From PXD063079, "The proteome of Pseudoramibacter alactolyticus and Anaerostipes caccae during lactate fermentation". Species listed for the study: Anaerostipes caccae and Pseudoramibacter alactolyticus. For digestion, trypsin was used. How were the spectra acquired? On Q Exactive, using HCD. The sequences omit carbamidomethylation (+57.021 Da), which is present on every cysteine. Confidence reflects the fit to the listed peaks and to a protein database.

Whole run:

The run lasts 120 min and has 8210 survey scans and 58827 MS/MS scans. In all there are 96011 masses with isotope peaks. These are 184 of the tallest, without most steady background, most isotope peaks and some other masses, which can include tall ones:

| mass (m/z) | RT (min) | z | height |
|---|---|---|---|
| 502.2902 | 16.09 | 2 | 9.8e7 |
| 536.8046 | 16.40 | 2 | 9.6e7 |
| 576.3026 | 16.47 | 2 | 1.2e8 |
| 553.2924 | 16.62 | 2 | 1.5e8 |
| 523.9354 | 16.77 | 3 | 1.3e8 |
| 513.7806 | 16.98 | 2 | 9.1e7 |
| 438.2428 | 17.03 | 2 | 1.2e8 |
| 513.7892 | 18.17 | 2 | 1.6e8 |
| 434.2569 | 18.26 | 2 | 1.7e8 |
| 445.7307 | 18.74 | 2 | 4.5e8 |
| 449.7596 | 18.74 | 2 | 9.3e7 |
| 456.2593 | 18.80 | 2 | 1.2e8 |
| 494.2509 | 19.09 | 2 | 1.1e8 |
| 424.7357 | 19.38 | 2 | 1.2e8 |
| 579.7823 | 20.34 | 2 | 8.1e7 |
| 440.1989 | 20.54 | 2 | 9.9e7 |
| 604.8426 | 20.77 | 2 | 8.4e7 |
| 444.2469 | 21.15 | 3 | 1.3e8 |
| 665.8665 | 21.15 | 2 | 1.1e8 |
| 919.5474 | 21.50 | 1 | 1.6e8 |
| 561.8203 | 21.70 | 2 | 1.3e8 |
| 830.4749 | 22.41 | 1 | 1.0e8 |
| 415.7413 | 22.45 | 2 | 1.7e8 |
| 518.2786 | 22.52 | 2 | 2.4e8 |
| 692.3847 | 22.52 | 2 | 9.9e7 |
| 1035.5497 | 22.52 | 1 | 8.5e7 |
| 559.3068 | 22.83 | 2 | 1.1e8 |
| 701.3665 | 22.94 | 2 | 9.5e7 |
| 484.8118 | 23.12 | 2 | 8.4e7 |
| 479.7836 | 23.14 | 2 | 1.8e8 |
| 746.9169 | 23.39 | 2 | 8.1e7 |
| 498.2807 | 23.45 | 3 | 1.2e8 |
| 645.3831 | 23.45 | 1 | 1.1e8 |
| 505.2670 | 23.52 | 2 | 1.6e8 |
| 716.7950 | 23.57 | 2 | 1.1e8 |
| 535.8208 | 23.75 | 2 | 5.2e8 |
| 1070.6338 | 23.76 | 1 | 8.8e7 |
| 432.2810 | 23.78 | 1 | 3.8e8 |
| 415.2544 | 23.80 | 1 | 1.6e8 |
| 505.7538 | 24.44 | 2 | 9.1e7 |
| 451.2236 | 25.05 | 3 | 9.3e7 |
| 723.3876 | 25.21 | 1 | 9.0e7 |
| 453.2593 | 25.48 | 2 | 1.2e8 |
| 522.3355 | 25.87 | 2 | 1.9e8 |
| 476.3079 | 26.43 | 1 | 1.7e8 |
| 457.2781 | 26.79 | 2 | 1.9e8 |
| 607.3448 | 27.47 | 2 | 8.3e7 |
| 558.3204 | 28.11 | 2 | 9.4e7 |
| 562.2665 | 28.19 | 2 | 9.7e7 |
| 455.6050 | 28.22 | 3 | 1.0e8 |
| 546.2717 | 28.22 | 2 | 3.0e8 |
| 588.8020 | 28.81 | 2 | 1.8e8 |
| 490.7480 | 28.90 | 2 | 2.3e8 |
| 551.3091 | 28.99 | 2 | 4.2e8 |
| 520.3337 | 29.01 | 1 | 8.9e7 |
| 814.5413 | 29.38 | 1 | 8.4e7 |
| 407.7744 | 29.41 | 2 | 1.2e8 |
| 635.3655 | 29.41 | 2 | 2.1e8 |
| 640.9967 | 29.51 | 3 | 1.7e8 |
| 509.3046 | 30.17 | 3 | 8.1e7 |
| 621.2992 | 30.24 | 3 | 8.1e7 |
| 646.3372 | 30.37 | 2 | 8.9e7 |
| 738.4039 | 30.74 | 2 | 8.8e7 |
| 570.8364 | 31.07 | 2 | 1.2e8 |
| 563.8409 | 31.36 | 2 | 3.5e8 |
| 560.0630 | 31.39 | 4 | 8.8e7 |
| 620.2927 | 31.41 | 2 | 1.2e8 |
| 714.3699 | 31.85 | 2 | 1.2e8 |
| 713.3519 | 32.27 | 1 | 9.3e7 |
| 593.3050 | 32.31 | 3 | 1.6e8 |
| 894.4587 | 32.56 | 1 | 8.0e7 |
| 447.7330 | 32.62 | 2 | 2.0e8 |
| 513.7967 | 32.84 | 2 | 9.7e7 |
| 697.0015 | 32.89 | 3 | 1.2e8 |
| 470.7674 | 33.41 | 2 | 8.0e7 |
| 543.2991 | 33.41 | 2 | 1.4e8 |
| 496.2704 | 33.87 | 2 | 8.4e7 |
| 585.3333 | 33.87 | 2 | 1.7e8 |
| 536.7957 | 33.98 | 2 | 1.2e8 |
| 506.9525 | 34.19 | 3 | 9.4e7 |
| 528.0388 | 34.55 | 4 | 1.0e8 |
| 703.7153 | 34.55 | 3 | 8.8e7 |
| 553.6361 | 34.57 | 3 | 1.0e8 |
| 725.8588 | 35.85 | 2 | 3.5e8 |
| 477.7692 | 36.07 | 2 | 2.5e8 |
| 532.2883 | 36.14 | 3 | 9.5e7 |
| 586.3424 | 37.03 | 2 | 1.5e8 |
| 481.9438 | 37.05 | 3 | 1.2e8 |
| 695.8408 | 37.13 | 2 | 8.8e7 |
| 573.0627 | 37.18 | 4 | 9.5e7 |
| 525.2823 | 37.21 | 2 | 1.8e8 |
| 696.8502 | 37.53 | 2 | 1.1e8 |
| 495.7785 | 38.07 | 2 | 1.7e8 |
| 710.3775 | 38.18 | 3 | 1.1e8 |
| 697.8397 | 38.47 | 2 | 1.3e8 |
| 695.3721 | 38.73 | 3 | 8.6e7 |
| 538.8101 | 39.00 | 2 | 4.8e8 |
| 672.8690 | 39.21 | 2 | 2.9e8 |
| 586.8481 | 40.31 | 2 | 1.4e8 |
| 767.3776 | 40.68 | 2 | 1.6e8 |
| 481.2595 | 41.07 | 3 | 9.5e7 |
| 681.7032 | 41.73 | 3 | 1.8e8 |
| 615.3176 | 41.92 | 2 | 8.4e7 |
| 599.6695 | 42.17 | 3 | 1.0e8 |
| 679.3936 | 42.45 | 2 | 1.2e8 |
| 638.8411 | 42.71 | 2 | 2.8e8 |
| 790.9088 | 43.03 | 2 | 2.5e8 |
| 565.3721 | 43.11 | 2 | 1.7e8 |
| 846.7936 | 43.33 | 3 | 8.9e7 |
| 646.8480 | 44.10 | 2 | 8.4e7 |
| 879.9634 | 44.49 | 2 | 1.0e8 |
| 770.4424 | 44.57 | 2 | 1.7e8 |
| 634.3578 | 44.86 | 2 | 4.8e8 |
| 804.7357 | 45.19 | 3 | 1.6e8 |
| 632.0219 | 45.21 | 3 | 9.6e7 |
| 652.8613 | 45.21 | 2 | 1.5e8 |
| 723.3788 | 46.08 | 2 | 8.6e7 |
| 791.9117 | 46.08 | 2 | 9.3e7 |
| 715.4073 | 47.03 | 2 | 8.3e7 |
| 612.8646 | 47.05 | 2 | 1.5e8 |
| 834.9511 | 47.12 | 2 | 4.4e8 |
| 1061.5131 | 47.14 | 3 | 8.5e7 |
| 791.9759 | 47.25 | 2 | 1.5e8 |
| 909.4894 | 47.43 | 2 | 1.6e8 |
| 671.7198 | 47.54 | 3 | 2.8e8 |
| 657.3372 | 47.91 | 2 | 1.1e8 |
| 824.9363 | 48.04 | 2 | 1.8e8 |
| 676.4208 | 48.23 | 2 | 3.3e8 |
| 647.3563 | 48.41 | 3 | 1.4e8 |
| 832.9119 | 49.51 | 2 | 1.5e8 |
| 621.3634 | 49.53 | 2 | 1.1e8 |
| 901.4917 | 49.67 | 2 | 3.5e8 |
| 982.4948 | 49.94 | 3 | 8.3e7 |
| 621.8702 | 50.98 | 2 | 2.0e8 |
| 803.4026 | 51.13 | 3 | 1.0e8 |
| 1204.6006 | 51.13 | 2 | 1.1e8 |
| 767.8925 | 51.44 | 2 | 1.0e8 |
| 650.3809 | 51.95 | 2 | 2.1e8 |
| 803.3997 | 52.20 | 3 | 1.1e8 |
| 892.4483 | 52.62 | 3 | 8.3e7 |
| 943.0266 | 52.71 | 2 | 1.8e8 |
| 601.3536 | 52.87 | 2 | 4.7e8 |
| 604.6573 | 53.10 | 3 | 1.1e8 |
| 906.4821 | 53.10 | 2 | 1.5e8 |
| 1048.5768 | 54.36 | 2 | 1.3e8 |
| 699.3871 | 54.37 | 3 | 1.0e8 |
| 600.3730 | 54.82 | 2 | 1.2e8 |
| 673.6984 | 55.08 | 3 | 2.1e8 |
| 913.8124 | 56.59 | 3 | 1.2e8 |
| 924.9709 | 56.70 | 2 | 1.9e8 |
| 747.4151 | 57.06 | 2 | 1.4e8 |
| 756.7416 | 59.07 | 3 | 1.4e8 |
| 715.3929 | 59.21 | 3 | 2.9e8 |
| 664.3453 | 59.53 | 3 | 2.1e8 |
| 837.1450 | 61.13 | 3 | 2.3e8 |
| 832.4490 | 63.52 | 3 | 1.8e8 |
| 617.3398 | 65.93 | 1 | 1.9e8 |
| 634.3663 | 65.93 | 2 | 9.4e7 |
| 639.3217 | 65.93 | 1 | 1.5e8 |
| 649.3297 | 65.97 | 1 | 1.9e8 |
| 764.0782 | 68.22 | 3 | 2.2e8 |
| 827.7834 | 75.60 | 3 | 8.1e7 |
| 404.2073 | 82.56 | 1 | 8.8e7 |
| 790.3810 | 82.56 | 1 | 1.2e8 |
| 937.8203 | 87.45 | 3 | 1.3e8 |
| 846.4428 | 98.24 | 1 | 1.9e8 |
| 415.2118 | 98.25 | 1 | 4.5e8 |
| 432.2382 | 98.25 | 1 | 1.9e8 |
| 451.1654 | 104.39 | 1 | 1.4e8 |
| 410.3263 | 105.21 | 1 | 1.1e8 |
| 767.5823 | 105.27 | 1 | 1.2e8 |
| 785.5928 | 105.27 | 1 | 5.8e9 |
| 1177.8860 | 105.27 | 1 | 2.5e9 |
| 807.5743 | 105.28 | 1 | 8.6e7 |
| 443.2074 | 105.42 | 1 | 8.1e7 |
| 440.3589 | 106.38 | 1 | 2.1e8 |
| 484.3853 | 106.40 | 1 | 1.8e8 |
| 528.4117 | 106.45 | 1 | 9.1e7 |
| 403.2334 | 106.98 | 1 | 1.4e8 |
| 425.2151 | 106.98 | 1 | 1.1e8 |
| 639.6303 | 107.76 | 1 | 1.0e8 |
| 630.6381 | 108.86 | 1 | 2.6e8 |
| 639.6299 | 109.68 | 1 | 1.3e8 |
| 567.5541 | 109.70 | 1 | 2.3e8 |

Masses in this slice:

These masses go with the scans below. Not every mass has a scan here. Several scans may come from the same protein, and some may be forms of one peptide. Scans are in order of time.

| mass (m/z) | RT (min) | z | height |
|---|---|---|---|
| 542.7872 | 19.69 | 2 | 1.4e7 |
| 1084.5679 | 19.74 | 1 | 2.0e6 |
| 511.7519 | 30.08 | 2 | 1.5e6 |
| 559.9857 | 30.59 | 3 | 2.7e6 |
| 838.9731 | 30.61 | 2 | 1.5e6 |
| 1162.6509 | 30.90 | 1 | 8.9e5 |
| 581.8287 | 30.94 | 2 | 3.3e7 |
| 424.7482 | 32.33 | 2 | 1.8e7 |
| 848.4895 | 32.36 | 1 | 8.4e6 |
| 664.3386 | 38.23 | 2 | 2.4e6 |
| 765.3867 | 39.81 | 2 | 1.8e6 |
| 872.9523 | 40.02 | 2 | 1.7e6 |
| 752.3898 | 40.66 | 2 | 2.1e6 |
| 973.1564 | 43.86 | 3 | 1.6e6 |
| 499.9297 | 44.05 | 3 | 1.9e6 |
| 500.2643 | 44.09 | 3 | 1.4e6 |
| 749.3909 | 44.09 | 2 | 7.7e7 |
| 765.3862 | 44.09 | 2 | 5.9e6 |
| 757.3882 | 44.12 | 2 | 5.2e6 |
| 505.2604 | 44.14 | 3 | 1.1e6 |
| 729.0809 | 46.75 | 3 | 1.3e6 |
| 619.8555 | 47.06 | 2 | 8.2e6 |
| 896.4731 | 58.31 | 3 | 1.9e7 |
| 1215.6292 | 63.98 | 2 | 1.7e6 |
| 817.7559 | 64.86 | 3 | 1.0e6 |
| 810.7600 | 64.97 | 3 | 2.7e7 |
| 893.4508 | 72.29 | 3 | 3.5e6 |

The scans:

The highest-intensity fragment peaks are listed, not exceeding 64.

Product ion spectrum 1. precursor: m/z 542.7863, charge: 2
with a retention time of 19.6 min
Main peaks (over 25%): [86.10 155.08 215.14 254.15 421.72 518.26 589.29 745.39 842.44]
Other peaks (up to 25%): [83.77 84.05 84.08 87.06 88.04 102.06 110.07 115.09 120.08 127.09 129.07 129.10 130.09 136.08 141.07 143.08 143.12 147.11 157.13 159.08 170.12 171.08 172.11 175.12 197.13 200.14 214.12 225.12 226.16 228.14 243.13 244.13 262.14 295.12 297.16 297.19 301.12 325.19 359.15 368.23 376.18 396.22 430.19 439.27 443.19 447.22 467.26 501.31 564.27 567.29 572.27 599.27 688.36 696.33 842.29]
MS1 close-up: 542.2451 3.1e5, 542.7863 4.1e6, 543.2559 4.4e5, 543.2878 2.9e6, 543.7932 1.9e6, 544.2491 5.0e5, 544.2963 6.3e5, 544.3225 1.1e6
Sequence: ELPGVAAANDK
How sure: confident, 99%
Protein: Phosphoglycerate kinase (pgk, B0MGD2, Anaerostipes caccae)
Matched peaks: y9(2+) at 421.72, a2 at 215.14, y8 at 745.39, y6 at 589.29, int. PG at 155.08, y9 at 842.44, L/I immonium at 86.10, y5 at 518.26, int. PGV at 254.15, y7 at 688.36, y4 at 447.22, y1-18 at 129.10, K-17 immonium at 84.08, int. PGVA at 325.19, y3 at 376.18, int. PG-28 at 127.09, y1 at 147.11, y2 at 262.14, b2 at 243.13, a1 at 102.06, y1-17 at 130.09, int. PGVAA at 396.22, int. PGVAAA at 467.26, N immonium at 87.06, E-18 immonium at 84.05, int. AA at 143.08, b2-18 at 225.12, D immonium at 88.04, int. GVA at 228.14, y3-17 at 359.15, int. AND at 301.12, y4-17 at 430.19, int. AAA at 214.12, y2-18 at 244.13, y6-17 at 572.27, int. AA-28 at 115.09

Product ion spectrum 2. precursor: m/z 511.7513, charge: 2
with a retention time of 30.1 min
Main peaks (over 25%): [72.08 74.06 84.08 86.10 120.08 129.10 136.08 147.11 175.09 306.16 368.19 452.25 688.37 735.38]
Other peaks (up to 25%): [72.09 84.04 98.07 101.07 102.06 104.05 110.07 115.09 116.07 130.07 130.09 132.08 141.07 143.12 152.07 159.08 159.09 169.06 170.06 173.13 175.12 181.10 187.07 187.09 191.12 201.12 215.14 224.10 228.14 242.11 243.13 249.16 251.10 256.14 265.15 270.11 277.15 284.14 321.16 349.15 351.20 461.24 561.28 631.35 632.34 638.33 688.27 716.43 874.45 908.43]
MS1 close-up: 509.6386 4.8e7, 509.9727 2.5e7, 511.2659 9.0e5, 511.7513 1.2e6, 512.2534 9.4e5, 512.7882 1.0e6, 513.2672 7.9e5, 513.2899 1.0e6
Sequence: EGTPWTGFK
How sure: confident, 99%
Protein: Dihydroorotate dehydrogenase B (NAD(+)), catalytic subunit (ANACAC_02954, B0MHJ2, Anaerostipes caccae)
Matched peaks: F immonium at 120.08, y6(2+) at 368.19, y6 at 735.38, y4 at 452.25, y1 at 147.11, y1-18 at 129.10, T immonium at 74.06, K-17 immonium at 84.08, y5 at 638.33, E-18 immonium at 84.04, W immonium at 159.09, y3 at 351.20, a1 at 102.06, y1-17 at 130.09, b2 at 187.07, b2-18 at 169.06, b3-18 at 270.11, a2 at 159.08, y2-17 at 277.15

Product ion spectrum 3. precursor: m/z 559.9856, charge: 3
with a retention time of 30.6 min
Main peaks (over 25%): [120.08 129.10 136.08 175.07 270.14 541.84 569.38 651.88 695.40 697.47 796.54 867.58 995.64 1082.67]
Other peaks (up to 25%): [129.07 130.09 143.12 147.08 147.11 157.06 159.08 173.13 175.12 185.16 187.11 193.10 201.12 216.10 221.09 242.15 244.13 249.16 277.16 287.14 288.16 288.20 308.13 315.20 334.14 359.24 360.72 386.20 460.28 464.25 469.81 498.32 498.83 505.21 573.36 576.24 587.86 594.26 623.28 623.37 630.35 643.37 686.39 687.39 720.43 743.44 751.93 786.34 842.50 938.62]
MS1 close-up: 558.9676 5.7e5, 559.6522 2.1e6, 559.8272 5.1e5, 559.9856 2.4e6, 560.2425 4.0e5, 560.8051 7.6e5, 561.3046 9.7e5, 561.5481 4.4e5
Sequence: SSISGYSGAAVKPIALR selected as M+1
How sure: confident, 99%
Protein: Dihydroorotate dehydrogenase B (NAD(+)), catalytic subunit (ANACAC_02954, B0MHJ2, Anaerostipes caccae)
Matched peaks: y14(2+) at 695.40, y5 at 569.38, Y immonium at 136.08, y6 at 697.47, y7 at 796.54, y8 at 867.58, y13(2+) at 651.88, y10 at 995.64, b3-18 at 270.14, y11 at 1082.67, y11(2+) at 541.84, b2 at 175.07, y1 at 175.12, int. SI-28 at 173.13, a2 at 147.08, int. SI at 201.12, y12(2+) at 623.37, y9 at 938.62, int. GA at 129.07, y10(2+) isotope at 498.83, y2 at 288.20, y10(2+) at 498.32, int. SGAA at 287.14, int. SGY at 308.13, y14-18(2+) at 686.39, int. AAV at 242.15, y13-17(2+) at 643.37, y15(2+) at 751.93, int. SGA at 216.10, y3 at 359.24, y9(2+) at 469.81, int. GY at 221.09, b3 at 288.16, b2-18 at 157.06, int. GY-28 at 193.10

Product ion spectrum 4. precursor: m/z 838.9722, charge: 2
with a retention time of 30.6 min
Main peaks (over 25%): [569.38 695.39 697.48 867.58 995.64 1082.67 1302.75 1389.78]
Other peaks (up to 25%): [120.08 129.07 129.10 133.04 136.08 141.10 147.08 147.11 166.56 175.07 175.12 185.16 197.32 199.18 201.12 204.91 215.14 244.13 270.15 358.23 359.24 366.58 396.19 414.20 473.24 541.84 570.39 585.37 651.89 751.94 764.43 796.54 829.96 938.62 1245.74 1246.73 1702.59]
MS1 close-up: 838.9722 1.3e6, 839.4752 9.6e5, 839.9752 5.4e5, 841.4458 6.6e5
Sequence: SSISGYSGAAVKPIALR
How sure: confident, 99%
Protein: Dihydroorotate dehydrogenase B (NAD(+)), catalytic subunit (ANACAC_02954, B0MHJ2, Anaerostipes caccae)
Matched peaks: y11 at 1082.67, y10 at 995.64, y5 at 569.38, y14 at 1389.78, y8 at 867.58, y6 at 697.48, y13 at 1302.75, y14(2+) at 695.39, y12 at 1245.74, y7 at 796.54, y9 at 938.62, Y immonium at 136.08, y11(2+) at 541.84, y15(2+) at 751.94, y13(2+) at 651.89, y3 at 359.24, prec-18(2+) at 829.96, b3-18 at 270.15, b5-18 at 414.20, int. SI at 201.12, y1 at 175.12, b2 at 175.07, a2 at 147.08, int. GA at 129.07

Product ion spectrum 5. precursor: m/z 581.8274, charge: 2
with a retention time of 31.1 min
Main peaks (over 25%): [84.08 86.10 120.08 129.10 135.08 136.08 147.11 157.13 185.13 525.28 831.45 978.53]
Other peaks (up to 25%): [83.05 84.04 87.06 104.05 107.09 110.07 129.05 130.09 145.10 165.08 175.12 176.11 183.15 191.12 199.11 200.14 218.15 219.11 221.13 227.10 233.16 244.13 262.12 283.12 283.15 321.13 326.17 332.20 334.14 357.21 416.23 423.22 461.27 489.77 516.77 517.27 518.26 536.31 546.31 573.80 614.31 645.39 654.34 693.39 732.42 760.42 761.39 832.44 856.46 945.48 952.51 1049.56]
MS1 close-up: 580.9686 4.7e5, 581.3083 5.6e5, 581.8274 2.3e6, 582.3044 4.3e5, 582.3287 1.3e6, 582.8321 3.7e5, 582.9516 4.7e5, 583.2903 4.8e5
Sequence: ALFADALKDAK
How sure: confident, 99%
Protein: Phosphoglycerate kinase (pgk, B0MGD2, Anaerostipes caccae)
Matched peaks: F immonium at 120.08, L/I immonium at 86.10, y1-18 at 129.10, K-17 immonium at 84.08, a2 at 157.13, y9 at 978.53, b2 at 185.13, y1 at 147.11, y8 at 831.45, y2 at 218.15, y1-17 at 130.09, y2-18 at 200.14, y7 at 760.42, y9(2+) at 489.77, y6 at 645.39, int. FA-28 at 191.12, int. FAD at 334.14, b3 at 332.20, b5 at 518.26, y4 at 461.27, int. LKD at 357.21, y10(2+) at 546.31, y8(2+) at 416.23, int. FA at 219.11, int. KD at 244.13

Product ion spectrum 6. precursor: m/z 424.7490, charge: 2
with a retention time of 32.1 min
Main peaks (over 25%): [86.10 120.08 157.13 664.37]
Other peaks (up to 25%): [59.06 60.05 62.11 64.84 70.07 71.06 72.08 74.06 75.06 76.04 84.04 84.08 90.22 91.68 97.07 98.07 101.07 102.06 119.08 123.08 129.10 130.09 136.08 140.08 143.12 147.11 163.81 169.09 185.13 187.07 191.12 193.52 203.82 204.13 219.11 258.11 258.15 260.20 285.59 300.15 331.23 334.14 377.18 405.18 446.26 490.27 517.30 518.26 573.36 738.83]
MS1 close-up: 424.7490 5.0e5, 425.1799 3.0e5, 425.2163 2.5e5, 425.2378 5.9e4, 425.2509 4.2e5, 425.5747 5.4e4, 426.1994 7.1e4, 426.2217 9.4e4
Against scan 5, this peptide measures about 314.16 Da lighter. Recurring here: that scan's b2, b5 and y1. Moved by the same mass: scan 5's y6 to 331.23 (y3 here), y7 to 446.26 (y4 here), y8 to 517.30 (y5 here), y9 to 664.37 (y6 here).
Sequence: ALFADALK
How sure: confident, 99%
Protein: Phosphoglycerate kinase (pgk, B0MGD2, Anaerostipes caccae)
Matched peaks: L/I immonium at 86.10, a2 at 157.13, F immonium at 120.08, y6 at 664.37, b2 at 185.13, int. FAD at 334.14, K-17 immonium at 84.08, y1-18 at 129.10, y5 at 517.30, y3 at 331.23, int. FADA at 405.18, y1 at 147.11, y2 at 260.20, int. ADA at 258.11, y1-17 at 130.09, y4 at 446.26, a5 at 490.27, int. FA-28 at 191.12, int. FA at 219.11, int. DAL at 300.15, int. AD at 187.07, b5 at 518.26

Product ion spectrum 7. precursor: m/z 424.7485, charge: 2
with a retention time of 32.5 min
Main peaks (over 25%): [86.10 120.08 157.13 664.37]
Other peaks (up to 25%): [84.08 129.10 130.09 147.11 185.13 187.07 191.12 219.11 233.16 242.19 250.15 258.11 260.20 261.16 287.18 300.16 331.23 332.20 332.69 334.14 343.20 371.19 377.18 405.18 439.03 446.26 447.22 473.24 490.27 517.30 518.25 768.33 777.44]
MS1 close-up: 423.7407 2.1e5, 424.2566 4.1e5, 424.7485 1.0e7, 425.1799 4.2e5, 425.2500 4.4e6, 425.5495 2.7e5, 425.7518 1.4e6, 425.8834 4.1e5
Same precursor as scan 6 and at about the same time. Recurring here: that scan's b2, y1, y2, y3, y4, y5 and y6.
Sequence: ALFADALK
How sure: confident, 99%
Protein: Phosphoglycerate kinase (pgk, B0MGD2, Anaerostipes caccae)
Matched peaks: a2 at 157.13, L/I immonium at 86.10, y6 at 664.37, F immonium at 120.08, b2 at 185.13, y5 at 517.30, int. FAD at 334.14, int. FADA at 405.18, y1 at 147.11, y3 at 331.23, y4 at 446.26, int. ADA at 258.11, y2 at 260.20, y1-18 at 129.10, int. FA at 219.11, int. FA-28 at 191.12, int. LF-28 at 233.16, int. ADAL at 371.19, y1-17 at 130.09, K-17 immonium at 84.08, y6(2+) at 332.69, y2-18 at 242.19, int. AD at 187.07, int. LFAD at 447.22, int. DAL at 300.16, b3 at 332.20, int. LF at 261.16, y7 at 777.44

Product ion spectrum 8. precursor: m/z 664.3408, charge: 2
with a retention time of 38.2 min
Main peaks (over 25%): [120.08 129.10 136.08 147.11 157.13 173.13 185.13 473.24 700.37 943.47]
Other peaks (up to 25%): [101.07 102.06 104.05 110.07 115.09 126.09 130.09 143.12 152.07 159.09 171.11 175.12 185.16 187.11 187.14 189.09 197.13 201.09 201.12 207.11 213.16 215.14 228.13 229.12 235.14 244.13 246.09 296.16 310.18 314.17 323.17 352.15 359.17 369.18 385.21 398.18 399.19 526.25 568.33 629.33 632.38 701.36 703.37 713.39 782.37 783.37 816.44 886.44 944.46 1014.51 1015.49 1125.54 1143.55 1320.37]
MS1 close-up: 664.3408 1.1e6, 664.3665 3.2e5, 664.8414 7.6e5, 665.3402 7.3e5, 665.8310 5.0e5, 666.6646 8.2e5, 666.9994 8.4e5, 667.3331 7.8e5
Sequence: ALEAGWAGVYYK
How sure: confident, 98%
Protein: Dihydroorotate dehydrogenase B (NAD(+)), catalytic subunit (ANACAC_02954, B0MHJ2, Anaerostipes caccae)
Matched peaks: a2 at 157.13, b2 at 185.13, y1-18 at 129.10, Y immonium at 136.08, y1 at 147.11, y6 at 700.37, y8 at 943.47, y3 at 473.24, y9 at 1014.51, y10 at 1143.55, b3 at 314.17, y5 at 629.33, int. AGV at 228.13, y2 at 310.18, y1-17 at 130.09, E immonium at 102.06, W immonium at 159.09, y7 at 886.44, int. EA at 201.09, y10-18 at 1125.54, b3-18 at 296.16, b4 at 385.21

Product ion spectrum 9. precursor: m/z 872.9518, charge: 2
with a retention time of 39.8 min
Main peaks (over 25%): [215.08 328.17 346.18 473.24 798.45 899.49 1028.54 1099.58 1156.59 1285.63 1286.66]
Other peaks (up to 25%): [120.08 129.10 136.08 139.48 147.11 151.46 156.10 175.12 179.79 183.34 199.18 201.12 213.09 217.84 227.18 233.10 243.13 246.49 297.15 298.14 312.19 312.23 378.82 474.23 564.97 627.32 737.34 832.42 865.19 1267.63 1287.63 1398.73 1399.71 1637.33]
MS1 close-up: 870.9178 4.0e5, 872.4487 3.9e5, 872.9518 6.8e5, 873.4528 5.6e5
Sequence: MTLIEGAETPAQVVER selected as M+1
How sure: confident, 99%
Protein: Phosphoglycerate mutase family protein (ANACAC_00934, B0MBZ1, Anaerostipes caccae)
Matched peaks: y11 at 1156.59, y7 at 798.45, y12 at 1285.63, b3-18 at 328.17, y9 at 1028.54, y8 at 899.49, b2-18 at 215.08, b3 at 346.18, y10 at 1099.58, y12-18 at 1267.63, y13 at 1398.73, int. LI-28 at 199.18, b6-18 at 627.32, b2 at 233.10, int. LI at 227.18, y1 at 175.12, int. IE at 243.13

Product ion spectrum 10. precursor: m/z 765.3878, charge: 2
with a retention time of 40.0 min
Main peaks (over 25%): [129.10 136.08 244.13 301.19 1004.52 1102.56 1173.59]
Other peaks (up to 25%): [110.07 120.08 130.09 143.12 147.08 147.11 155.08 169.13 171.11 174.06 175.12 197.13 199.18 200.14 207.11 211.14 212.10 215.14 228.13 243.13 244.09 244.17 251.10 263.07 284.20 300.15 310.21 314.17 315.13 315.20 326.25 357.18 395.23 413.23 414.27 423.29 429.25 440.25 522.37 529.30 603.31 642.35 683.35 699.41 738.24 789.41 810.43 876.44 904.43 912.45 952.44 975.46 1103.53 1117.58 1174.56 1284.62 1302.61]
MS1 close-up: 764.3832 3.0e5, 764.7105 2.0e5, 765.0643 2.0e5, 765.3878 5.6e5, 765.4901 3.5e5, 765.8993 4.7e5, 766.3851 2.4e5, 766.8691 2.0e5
Sequence: GGIEAGW[Dioxidation]QGLDIGPK
How sure: fairly confident, 85%
Alternatives: none of these [doubtful, 15%]
Protein: Phosphoglycerate kinase (pgk, B0MGD2, Anaerostipes caccae)
Matched peaks: y10 at 1102.56, y1-18 at 129.10, y11 at 1173.59, y3 at 301.19, y7 at 699.41, b3 at 228.13, y1 at 147.11, y4 at 414.27, int. GIE at 300.15, y5 at 529.30, b4 at 357.18, y2 at 244.17, a3 at 200.14, y8-17 at 810.43, y1-17 at 130.09, int. IEA at 314.17, y12-18 at 1284.62

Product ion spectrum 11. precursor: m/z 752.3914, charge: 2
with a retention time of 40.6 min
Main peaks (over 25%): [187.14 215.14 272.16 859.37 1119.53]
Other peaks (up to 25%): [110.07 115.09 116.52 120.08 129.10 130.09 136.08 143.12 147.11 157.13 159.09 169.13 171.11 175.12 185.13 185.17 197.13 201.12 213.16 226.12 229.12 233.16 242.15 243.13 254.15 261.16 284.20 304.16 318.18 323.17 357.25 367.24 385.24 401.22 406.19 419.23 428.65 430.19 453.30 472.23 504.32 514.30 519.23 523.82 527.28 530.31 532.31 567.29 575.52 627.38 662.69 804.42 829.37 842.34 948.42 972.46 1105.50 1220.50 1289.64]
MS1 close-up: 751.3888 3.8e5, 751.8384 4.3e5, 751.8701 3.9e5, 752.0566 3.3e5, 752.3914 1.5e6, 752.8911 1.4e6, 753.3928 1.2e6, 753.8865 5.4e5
Sequence: TIGIFIPNECSPR
How sure: fairly confident, 90%
Protein: Dihydroorotate dehydrogenase B (NAD(+)), catalytic subunit (ANACAC_02954, B0MHJ2, Anaerostipes caccae)
Matched peaks: y7 at 859.37, y9 at 1119.53, a2 at 187.14, b3 at 272.16, b2 at 215.14, F immonium at 120.08, y11 at 1289.64, int. IG-28 at 143.12, y8 at 972.46, int. GIF at 318.18, int. IG at 171.11, int. IF at 261.16, b5-18 at 514.30, a4 at 357.25, int. IF-28 at 233.16, b4 at 385.24, y7(2+) at 430.19, b5 at 532.31, y1 at 175.12, b6-18 at 627.38, b4-18 at 367.24, int. IGI at 284.20, y7-17 at 842.34, b3-18 at 254.15, y4 at 519.23, b2-18 at 197.13

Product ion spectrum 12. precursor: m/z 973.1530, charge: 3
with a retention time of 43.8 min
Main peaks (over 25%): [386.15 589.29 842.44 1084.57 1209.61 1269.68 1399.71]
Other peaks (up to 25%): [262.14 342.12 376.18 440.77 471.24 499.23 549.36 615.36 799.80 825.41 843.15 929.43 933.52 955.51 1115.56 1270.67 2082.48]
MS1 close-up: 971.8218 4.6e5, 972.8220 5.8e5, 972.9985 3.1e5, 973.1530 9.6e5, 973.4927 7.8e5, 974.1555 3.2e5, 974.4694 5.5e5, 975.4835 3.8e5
Sequence: M[Oxidation]THISTGGGASLEFLEGKELPGVAAANDK selected as M+1
How sure: leaning, 65%
Alternatives: MTH[Oxidation]ISTGGGASLEFLEGKELPGVAAANDK selected as M+1 [doubtful, 25%]
Protein: Phosphoglycerate kinase (pgk, B0MGD2, Anaerostipes caccae)
Matched peaks for the first candidate: y9 at 842.44, y25(2+) at 1209.61, b3 at 386.15, y11 at 1084.57, y13 at 1269.68, y6 at 589.29, y9-17 at 825.41, y23(2+) at 1115.56, a4 at 471.24, y10 at 955.51, y3 at 376.18, b10 at 929.43, b4 at 499.23, y2 at 262.14

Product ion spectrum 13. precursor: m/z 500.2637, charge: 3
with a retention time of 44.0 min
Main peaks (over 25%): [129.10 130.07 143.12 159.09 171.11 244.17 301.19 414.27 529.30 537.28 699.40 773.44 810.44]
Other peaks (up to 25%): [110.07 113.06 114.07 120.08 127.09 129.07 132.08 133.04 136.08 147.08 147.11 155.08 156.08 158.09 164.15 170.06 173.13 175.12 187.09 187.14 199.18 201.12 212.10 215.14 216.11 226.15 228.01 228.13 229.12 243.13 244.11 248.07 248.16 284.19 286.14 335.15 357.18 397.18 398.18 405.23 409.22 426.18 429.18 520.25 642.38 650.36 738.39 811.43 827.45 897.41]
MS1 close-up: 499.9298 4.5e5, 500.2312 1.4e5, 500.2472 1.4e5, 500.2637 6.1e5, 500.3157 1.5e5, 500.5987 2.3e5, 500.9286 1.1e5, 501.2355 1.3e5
Sequence: GGIEAGWQGLDIGPK selected as M+1
How sure: confident, 99%
Protein: Phosphoglycerate kinase (pgk, B0MGD2, Anaerostipes caccae)
Matched peaks: y7 at 699.40, W immonium at 159.09, y3 at 301.19, y4 at 414.27, int. GI-28 at 143.12, y8-17 at 810.44, y2 at 244.17, y5 at 529.30, y1-18 at 129.10, int. GI at 171.11, b3 at 228.13, int. GW at 244.11, y8 at 827.45, int. LD-28 at 201.12, int. IE at 243.13, y1 at 147.11, int. AG at 129.07, int. GW-28 at 216.11, int. GP-28 at 127.09, y6 at 642.38, int. GP at 155.08, int. GLD at 286.14, y8-18(2+) at 405.23, b4 at 357.18, int. LD at 229.12, int. IE-28 at 215.14, y2-18 at 226.15

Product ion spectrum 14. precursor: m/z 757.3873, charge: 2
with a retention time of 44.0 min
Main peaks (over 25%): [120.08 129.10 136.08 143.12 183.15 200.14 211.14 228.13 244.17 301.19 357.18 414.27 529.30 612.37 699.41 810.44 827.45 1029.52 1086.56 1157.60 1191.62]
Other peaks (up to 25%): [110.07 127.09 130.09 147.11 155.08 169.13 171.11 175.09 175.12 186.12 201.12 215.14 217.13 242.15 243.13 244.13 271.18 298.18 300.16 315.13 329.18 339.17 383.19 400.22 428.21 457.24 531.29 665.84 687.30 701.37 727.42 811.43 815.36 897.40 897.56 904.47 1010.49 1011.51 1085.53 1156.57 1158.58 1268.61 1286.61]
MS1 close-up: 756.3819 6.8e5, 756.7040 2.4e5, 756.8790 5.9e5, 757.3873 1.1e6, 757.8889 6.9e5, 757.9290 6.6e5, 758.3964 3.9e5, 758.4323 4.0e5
Compared with scan 10, the neutral mass is about 16.00 Da lighter. Shared peaks include that scan's b3, b4, y1, y2, y3, y4, y5 and y7. Moved by the same mass: that scan's y10 to 1086.56, y11 to 1157.60.
Sequence: GGIEAGW[Oxidation]QGLDIGPK
How sure: fairly confident, 90%
Protein: Phosphoglycerate kinase (pgk, B0MGD2, Anaerostipes caccae)
Matched peaks: y10 at 1086.56, y7 at 699.41, y3 at 301.19, b3 at 228.13, y11 at 1157.60, y4 at 414.27, y8-17 at 810.44, y1-18 at 129.10, int. GI-28 at 143.12, b4 at 357.18, a3 at 200.14, y9 at 1029.52, y8 at 827.45, y2 at 244.17, y5 at 529.30, int. DIGP at 383.19, a4 at 329.18, y1 at 147.11, y9-18 at 1011.51, y12 at 1286.61, a5 at 400.22, int. GI at 171.11, int. GP-28 at 127.09, int. IE at 243.13, y1-17 at 130.09, int. GP at 155.08, int. IE-28 at 215.14, b5 at 428.21, b4-18 at 339.17, int. GIE at 300.16, y12-18 at 1268.61, b8 at 815.36, b7 at 687.30

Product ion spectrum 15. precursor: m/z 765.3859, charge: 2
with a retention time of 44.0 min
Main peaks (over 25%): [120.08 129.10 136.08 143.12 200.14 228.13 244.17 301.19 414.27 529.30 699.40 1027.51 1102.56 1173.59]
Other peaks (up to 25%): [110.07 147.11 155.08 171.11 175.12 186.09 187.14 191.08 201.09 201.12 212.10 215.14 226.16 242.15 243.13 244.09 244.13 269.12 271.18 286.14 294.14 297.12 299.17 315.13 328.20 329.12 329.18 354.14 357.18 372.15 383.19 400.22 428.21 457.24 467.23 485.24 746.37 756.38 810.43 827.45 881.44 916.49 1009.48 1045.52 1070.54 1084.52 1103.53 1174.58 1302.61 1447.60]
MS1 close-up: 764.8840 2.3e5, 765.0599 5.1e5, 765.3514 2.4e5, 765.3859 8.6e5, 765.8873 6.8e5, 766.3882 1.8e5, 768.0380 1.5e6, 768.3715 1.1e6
Same precursor as scan 10, but 4 min later. The peaks in common include scan 10's y1, y2, y3, y4, y5, y7, y10 and y11.
Sequence: GGIEAGW[Dioxidation]QGLDIGPK
How sure: fairly confident, 90%
Protein: Phosphoglycerate kinase (pgk, B0MGD2, Anaerostipes caccae)
Matched peaks: y3 at 301.19, y4 at 414.27, y7 at 699.40, b3 at 228.13, y1-18 at 129.10, y10 at 1102.56, y9-18 at 1027.51, y11 at 1173.59, int. GI-28 at 143.12, y5 at 529.30, a3 at 200.14, y2 at 244.17, int. IE at 243.13, y8-17 at 810.43, y8 at 827.45, y1 at 147.11, y9 at 1045.52, a5 at 400.22, int. QG at 186.09, b4 at 357.18, a6 at 457.24, int. IE-28 at 215.14, int. DIGP at 383.19, b6 at 485.24, b5 at 428.21, int. GI at 171.11, int. GP at 155.08, int. QGL at 299.17, y2-18 at 226.16, int. EA at 201.09, b6-18 at 467.23, prec-18(2+) at 756.38, int. GLD at 286.14, a4 at 329.18

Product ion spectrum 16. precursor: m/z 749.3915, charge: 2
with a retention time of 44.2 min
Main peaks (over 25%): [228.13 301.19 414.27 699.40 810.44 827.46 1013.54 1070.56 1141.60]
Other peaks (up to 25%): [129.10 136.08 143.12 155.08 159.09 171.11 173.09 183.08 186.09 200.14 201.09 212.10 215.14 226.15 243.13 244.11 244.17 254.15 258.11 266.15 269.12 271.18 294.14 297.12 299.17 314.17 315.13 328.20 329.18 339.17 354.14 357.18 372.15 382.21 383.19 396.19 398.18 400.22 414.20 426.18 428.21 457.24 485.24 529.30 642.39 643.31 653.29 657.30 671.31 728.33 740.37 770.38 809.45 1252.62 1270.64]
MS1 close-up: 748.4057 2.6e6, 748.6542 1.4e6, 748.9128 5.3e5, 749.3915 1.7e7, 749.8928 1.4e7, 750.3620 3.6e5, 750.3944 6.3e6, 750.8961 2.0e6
Against scan 14, the neutral mass is about 15.99 Da lighter. Shared peaks include that scan's b4, b5, y2, y3, y4, y5, y7 and y8. Moved by the same mass: scan 14's b7 to 671.31, y9 to 1013.54, y10 to 1070.56, y11 to 1141.60, y12 to 1270.64.
Sequence: GGIEAGWQGLDIGPK
How sure: confident, 99%
Protein: Phosphoglycerate kinase (pgk, B0MGD2, Anaerostipes caccae)
Matched peaks: y10 at 1070.56, y7 at 699.40, y11 at 1141.60, y3 at 301.19, y4 at 414.27, b3 at 228.13, y9 at 1013.54, y8-17 at 810.44, y8 at 827.46, y5 at 529.30, b4 at 357.18, y2 at 244.17, a3 at 200.14, y12 at 1270.64, W immonium at 159.09, a5 at 400.22, a4 at 329.18, int. IE at 243.13, y8-18 at 809.45, int. GI-28 at 143.12, int. DIGP at 383.19, a6 at 457.24, y6 at 642.39, b6 at 485.24, int. QGLD at 414.20, y1-18 at 129.10, int. QGL at 299.17, b5 at 428.21, int. IEA at 314.17, int. GP at 155.08, int. GI at 171.11, int. EA-28 at 173.09, y2-18 at 226.15, b7 at 671.31, int. EA at 201.09, b4-18 at 339.17, int. EA-18 at 183.08, int. IE-28 at 215.14, int. EAG at 258.11, int. QG at 186.09

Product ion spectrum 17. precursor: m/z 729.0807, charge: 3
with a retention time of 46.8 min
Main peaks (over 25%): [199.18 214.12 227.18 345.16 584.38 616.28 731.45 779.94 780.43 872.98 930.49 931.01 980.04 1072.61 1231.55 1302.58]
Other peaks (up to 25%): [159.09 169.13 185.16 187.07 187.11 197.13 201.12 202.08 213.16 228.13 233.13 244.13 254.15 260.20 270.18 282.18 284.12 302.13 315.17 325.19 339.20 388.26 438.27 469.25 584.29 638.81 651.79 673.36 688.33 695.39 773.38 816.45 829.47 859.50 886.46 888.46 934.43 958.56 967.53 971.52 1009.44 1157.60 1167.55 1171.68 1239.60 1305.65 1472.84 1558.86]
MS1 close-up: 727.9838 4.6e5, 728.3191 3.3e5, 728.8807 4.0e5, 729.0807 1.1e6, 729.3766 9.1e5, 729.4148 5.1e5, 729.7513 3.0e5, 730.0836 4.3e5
Sequence: IIVDSVSGDKVNVQFPVGAIK
How sure: confident, 99%
Protein: YvlB/LiaX N-terminal domain-containing protein (ANACAC_01648, B0MDK5, Anaerostipes caccae)
Matched peaks: a2 at 199.18, y19(2+) at 980.04, y6 at 584.38, b2 at 227.18, int. VN at 214.12, y18(2+) at 930.49, y17(2+) at 872.98, y10 at 1072.61, y15(2+) isotope at 780.43, y7 at 731.45, y15(2+) at 779.94, y4 at 388.26, b9 at 886.46, int. PVGA at 325.19, y8 at 859.50, y11 at 1171.68, int. VDS at 302.13, y19-17(2+) at 971.52, int. PVGAI at 438.27, int. IV-28 at 185.16, int. PVG at 254.15, int. SV at 187.11, y2 at 260.20, y9 at 958.56, int. PV at 197.13, y15 at 1558.86, y16(2+) at 829.47, int. VQ at 228.13, int. PV-28 at 169.13, int. DK at 244.13, int. VDS-18 at 284.12, int. IV at 213.16

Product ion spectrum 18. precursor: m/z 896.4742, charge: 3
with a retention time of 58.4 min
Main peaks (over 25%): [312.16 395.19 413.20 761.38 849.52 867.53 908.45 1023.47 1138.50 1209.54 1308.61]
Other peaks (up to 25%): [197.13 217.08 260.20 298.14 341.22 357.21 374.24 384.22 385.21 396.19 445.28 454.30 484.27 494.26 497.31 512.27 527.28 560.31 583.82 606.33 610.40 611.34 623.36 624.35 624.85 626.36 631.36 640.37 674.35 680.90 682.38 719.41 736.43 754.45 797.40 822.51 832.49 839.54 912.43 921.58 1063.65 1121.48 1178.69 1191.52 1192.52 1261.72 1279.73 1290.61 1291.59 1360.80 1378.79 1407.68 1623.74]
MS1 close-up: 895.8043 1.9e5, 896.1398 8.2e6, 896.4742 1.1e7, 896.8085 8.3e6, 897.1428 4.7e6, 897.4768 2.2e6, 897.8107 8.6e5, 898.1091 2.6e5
Sequence: EKGVNLLIPVDTVVADDFSNDANIK selected as M+1
How sure: confident, 99%
Protein: Phosphoglycerate kinase (pgk, B0MGD2, Anaerostipes caccae)
Matched peaks: b8 at 867.53, y11 at 1209.54, y12 at 1308.61, y10 at 1138.50, y7 at 761.38, int. PVD at 312.16, y8 at 908.45, y9 at 1023.47, b8-18 at 849.52, int. PVDT at 413.20, b7 at 754.45, b12 at 1279.73, b12-18 at 1261.72, y4 at 445.28, y3 at 374.24, int. PVDTV at 512.27, y6 at 674.35, b12(2+) at 640.37, int. PVDTVV at 611.34, b7-18 at 736.43, b12-18(2+) at 631.36, int. PV at 197.13, b13 at 1378.79, b10 at 1063.65, y5 at 560.31, y11-17 at 1192.52, y2 at 260.20, y10-17 at 1121.48, a8 at 839.54, int. NLL at 341.22, b3-17 at 298.14, b6-18 at 623.36, y12-17 at 1291.59, y11-18 at 1191.52, int. DT at 217.08, y15 at 1623.74, y13 at 1407.68, int. GVNL at 384.22, y3-17 at 357.21, int. NLLI at 454.30, b13-18(2+) at 680.90, int. VVAD at 385.21

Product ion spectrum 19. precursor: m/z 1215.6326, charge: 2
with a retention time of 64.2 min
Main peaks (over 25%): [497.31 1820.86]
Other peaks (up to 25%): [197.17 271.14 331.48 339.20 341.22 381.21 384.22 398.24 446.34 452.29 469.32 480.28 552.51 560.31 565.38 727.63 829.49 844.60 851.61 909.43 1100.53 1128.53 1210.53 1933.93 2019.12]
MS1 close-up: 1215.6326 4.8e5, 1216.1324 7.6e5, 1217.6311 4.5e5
Sequence: GVNLLIPVDTVVADDFSN[Deamidated]DANIK
How sure: leaning, 80%
Alternatives: none of these [doubtful, 20%]
Protein: Phosphoglycerate kinase (pgk, B0MGD2, Anaerostipes caccae), if the peptide is right
Matched peaks: y17 at 1820.86, b5 at 497.31, b4 at 384.22, y18 at 1933.93, a5 at 469.32, y11 at 1210.53, b3 at 271.14, y5 at 560.31, y8 at 909.43, int. NLL at 341.22, b5-17 at 480.28

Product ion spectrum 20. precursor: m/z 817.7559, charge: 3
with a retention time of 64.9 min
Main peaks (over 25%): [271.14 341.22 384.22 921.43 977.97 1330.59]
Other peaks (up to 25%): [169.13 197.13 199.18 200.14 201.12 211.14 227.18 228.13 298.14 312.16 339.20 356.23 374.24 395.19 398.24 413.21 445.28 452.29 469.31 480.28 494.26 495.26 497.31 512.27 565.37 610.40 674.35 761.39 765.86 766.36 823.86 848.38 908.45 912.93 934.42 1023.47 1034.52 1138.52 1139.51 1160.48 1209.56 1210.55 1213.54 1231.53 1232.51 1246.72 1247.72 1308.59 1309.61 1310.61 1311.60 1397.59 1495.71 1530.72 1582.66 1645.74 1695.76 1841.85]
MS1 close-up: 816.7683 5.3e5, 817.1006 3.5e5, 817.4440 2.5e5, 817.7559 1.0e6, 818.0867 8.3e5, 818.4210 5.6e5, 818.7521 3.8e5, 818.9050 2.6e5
Sequence: GVNLLIPVDTVVADDFSNDANIK with a sodium ion in place of a proton (+21.982 Da) (unlocalised)
How sure: fairly confident, 90%
Protein: Phosphoglycerate kinase (pgk, B0MGD2, Anaerostipes caccae)
Matched peaks: y17(2+) at 921.43, b3 at 271.14, b4 at 384.22, y18(2+) at 977.97, y12 at 1330.59, int. NLL at 341.22, b5 at 497.31, y19(2+) at 1034.52, y11 at 1231.53, int. PVD at 312.16, y4 at 445.28, int. NL-28 at 200.14, y7 at 761.39, int. NL at 228.13, y3-18 at 356.23, y9 at 1023.47, a5 at 469.31, int. PVDTV at 512.27, b5-17 at 480.28, int. PV-28 at 169.13, y15 at 1645.74, int. PVDT at 413.21, y17 at 1841.85, y14 at 1530.72, int. LL at 227.18, b6 at 610.40, int. LL-28 at 199.18, int. PV at 197.13, y8 at 908.45, int. IP at 211.14, y10 at 1160.48, y3 at 374.24, y14(2+) isotope at 766.36, y6 at 674.35, y14(2+) at 765.86, y17-17(2+) at 912.93, int. TV at 201.12

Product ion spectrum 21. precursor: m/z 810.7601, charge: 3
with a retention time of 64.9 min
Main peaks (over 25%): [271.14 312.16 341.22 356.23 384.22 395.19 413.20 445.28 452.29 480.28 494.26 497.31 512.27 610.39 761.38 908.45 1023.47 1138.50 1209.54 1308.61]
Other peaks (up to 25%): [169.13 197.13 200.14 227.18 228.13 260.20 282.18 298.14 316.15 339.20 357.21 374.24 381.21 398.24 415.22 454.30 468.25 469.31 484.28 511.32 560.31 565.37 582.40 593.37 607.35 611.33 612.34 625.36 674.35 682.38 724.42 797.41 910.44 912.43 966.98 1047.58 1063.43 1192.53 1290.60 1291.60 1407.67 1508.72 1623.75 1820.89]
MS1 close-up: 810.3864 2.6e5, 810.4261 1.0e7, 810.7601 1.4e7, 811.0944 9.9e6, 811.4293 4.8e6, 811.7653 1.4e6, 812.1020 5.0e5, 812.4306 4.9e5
Sequence: GVNLLIPVDTVVADDFSNDANIK selected as M+1
How sure: confident, 99%
Protein: Phosphoglycerate kinase (pgk, B0MGD2, Anaerostipes caccae)
Matched peaks: y11 at 1209.54, b3 at 271.14, y12 at 1308.61, y10 at 1138.50, y7 at 761.38, b5 at 497.31, int. PVD at 312.16, b4 at 384.22, int. PVDT at 413.20, y8 at 908.45, int. PVDTV at 512.27, b6 at 610.39, y9 at 1023.47, y4 at 445.28, int. NLL at 341.22, y3-18 at 356.23, b5-17 at 480.28, a5 at 469.31, y6 at 674.35, int. PV-28 at 169.13, int. NL at 228.13, int. NL-28 at 200.14, y3 at 374.24, y17(2+) at 910.44, int. PV at 197.13, b6-17 at 593.37, y13 at 1407.67, y15 at 1623.75, y5 at 560.31, y2 at 260.20, int. VDT-18 at 298.14, a6 at 582.40, int. VDT at 316.15, int. NLLI at 454.30, int. VDTV at 415.22, y12-18 isotope at 1291.60, y14 at 1508.72, y12-18 at 1290.60, y3-17 at 357.21, int. LL at 227.18, y18(2+) at 966.98

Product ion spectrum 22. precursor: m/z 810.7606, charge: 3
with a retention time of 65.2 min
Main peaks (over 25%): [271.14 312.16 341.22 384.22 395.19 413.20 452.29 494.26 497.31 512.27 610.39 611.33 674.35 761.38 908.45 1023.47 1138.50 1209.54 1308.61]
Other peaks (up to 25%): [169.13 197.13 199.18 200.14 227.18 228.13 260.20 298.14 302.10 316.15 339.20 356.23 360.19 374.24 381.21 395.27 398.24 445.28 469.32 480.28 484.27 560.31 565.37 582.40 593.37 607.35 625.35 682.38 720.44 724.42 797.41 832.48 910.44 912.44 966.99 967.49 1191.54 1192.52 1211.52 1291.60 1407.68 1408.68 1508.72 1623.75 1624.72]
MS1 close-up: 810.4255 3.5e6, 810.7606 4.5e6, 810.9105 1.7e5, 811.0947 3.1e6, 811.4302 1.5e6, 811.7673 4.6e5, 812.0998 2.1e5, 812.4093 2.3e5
Sequence: GVNLLIPVDTVVADDFSNDANIK selected as M+1
How sure: confident, 99%
Protein: Phosphoglycerate kinase (pgk, B0MGD2, Anaerostipes caccae)
Matched peaks: y11 at 1209.54, y12 at 1308.61, b3 at 271.14, b4 at 384.22, y10 at 1138.50, y7 at 761.38, int. PVD at 312.16, b5 at 497.31, y8 at 908.45, int. PVDTV at 512.27, int. PVDT at 413.20, b6 at 610.39, y6 at 674.35, int. NLL at 341.22, y9 at 1023.47, y4 at 445.28, b5-17 at 480.28, a5 at 469.32, y3-18 at 356.23, int. PV-28 at 169.13, y17(2+) at 910.44, int. NL-28 at 200.14, int. NL at 228.13, y15 at 1623.75, int. PV at 197.13, y3 at 374.24, b6-17 at 593.37, y2 at 260.20, a6 at 582.40, y13 isotope at 1408.68, int. LL at 227.18, y14 at 1508.72, y11-17 at 1192.52, y5 at 560.31, y18(2+) isotope at 967.49, int. VDT-18 at 298.14, y13 at 1407.68, int. VDT at 316.15, int. ADD at 302.10, y18(2+) at 966.99, int. LL-28 at 199.18

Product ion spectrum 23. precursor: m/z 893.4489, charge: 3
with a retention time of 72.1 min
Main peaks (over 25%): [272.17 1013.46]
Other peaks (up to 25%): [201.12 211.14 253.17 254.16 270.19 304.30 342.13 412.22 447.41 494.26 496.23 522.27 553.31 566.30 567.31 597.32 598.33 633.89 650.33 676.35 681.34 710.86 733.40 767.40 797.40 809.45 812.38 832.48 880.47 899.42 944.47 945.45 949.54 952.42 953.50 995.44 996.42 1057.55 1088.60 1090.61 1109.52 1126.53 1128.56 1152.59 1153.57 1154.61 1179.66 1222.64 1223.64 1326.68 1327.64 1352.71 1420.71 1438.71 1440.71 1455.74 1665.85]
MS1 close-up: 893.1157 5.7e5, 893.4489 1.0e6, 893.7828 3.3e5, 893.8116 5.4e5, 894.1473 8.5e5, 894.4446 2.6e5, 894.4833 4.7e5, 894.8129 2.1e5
Sequence: no peptide assigned

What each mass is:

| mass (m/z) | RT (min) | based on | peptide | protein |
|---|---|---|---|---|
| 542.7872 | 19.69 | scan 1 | ELPGVAAANDK | pgk |
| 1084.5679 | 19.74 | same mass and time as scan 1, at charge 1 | ELPGVAAANDK | pgk |
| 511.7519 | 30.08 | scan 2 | EGTPWTGFK | Dihydroorotate dehydrogenase B (NAD(+)), catalytic subunit (B0MHJ2) |
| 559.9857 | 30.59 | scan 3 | SSISGYSGAAVKPIALR selected as M+1 | Dihydroorotate dehydrogenase B (NAD(+)), catalytic subunit (B0MHJ2) |
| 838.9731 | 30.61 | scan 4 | SSISGYSGAAVKPIALR | Dihydroorotate dehydrogenase B (NAD(+)), catalytic subunit (B0MHJ2) |
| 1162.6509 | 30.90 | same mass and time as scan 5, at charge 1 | ALFADALKDAK | pgk |
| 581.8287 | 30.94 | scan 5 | ALFADALKDAK | pgk |
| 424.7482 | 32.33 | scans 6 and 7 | ALFADALK | pgk |
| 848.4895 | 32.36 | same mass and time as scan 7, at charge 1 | ALFADALK | pgk |
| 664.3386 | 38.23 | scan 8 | ALEAGWAGVYYK | Dihydroorotate dehydrogenase B (NAD(+)), catalytic subunit (B0MHJ2) |
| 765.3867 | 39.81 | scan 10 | GGIEAGW[Dioxidation]QGLDIGPK | pgk |
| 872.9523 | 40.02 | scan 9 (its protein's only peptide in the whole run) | MTLIEGAETPAQVVER selected as M+1 | Phosphoglycerate mutase family protein (B0MBZ1) (rests on one peptide) |
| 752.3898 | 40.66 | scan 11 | TIGIFIPNECSPR | Dihydroorotate dehydrogenase B (NAD(+)), catalytic subunit (B0MHJ2) |
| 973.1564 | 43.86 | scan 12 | M[Oxidation]THISTGGGASLEFLEGKELPGVAAANDK selected as M+1 (site uncertain) | pgk |
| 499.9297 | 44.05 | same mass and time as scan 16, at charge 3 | GGIEAGWQGLDIGPK | pgk |
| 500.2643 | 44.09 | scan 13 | GGIEAGWQGLDIGPK selected as M+1 | pgk |
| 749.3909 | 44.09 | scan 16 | GGIEAGWQGLDIGPK | pgk |
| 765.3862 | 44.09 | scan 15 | GGIEAGW[Dioxidation]QGLDIGPK | pgk |
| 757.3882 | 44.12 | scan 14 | GGIEAGW[Oxidation]QGLDIGPK | pgk |
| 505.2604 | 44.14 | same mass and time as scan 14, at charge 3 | GGIEAGW[Oxidation]QGLDIGPK | pgk |
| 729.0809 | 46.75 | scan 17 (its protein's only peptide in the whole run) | IIVDSVSGDKVNVQFPVGAIK | YvlB/LiaX N-terminal domain-containing protein (B0MDK5) (rests on one peptide) |
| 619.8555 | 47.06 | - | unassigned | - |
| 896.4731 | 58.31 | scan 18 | EKGVNLLIPVDTVVADDFSNDANIK selected as M+1 | pgk |
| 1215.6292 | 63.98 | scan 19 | GVNLLIPVDTVVADDFSN[Deamidated]DANIK (uncertain) | pgk, if the peptide is right |
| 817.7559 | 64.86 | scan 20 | GVNLLIPVDTVVADDFSNDANIK and a sodium ion in place of a proton (+21.982 Da), position not fixed by the fragments | pgk |
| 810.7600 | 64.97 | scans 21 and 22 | GVNLLIPVDTVVADDFSNDANIK selected as M+1 | pgk |
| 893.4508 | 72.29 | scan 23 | unassigned | - |

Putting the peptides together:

- Scans 1, 5, 6, 7, 10, 12, 13, 14, 15, 16, 18, 20, 21 and 22: 7 peptides of Phosphoglycerate kinase (pgk, B0MGD2, Anaerostipes caccae). These scans cover residues 259-283, 288-302, 305-315 and 369-397 of its 397 residues. Scan 19 may belong here too.
- Scans 2, 3, 4, 8 and 11: 4 peptides of Dihydroorotate dehydrogenase B (NAD(+)), catalytic subunit (ANACAC_02954, B0MHJ2, Anaerostipes caccae). These scans cover residues 50-74, 81-89 and 238-254 of its 431 residues.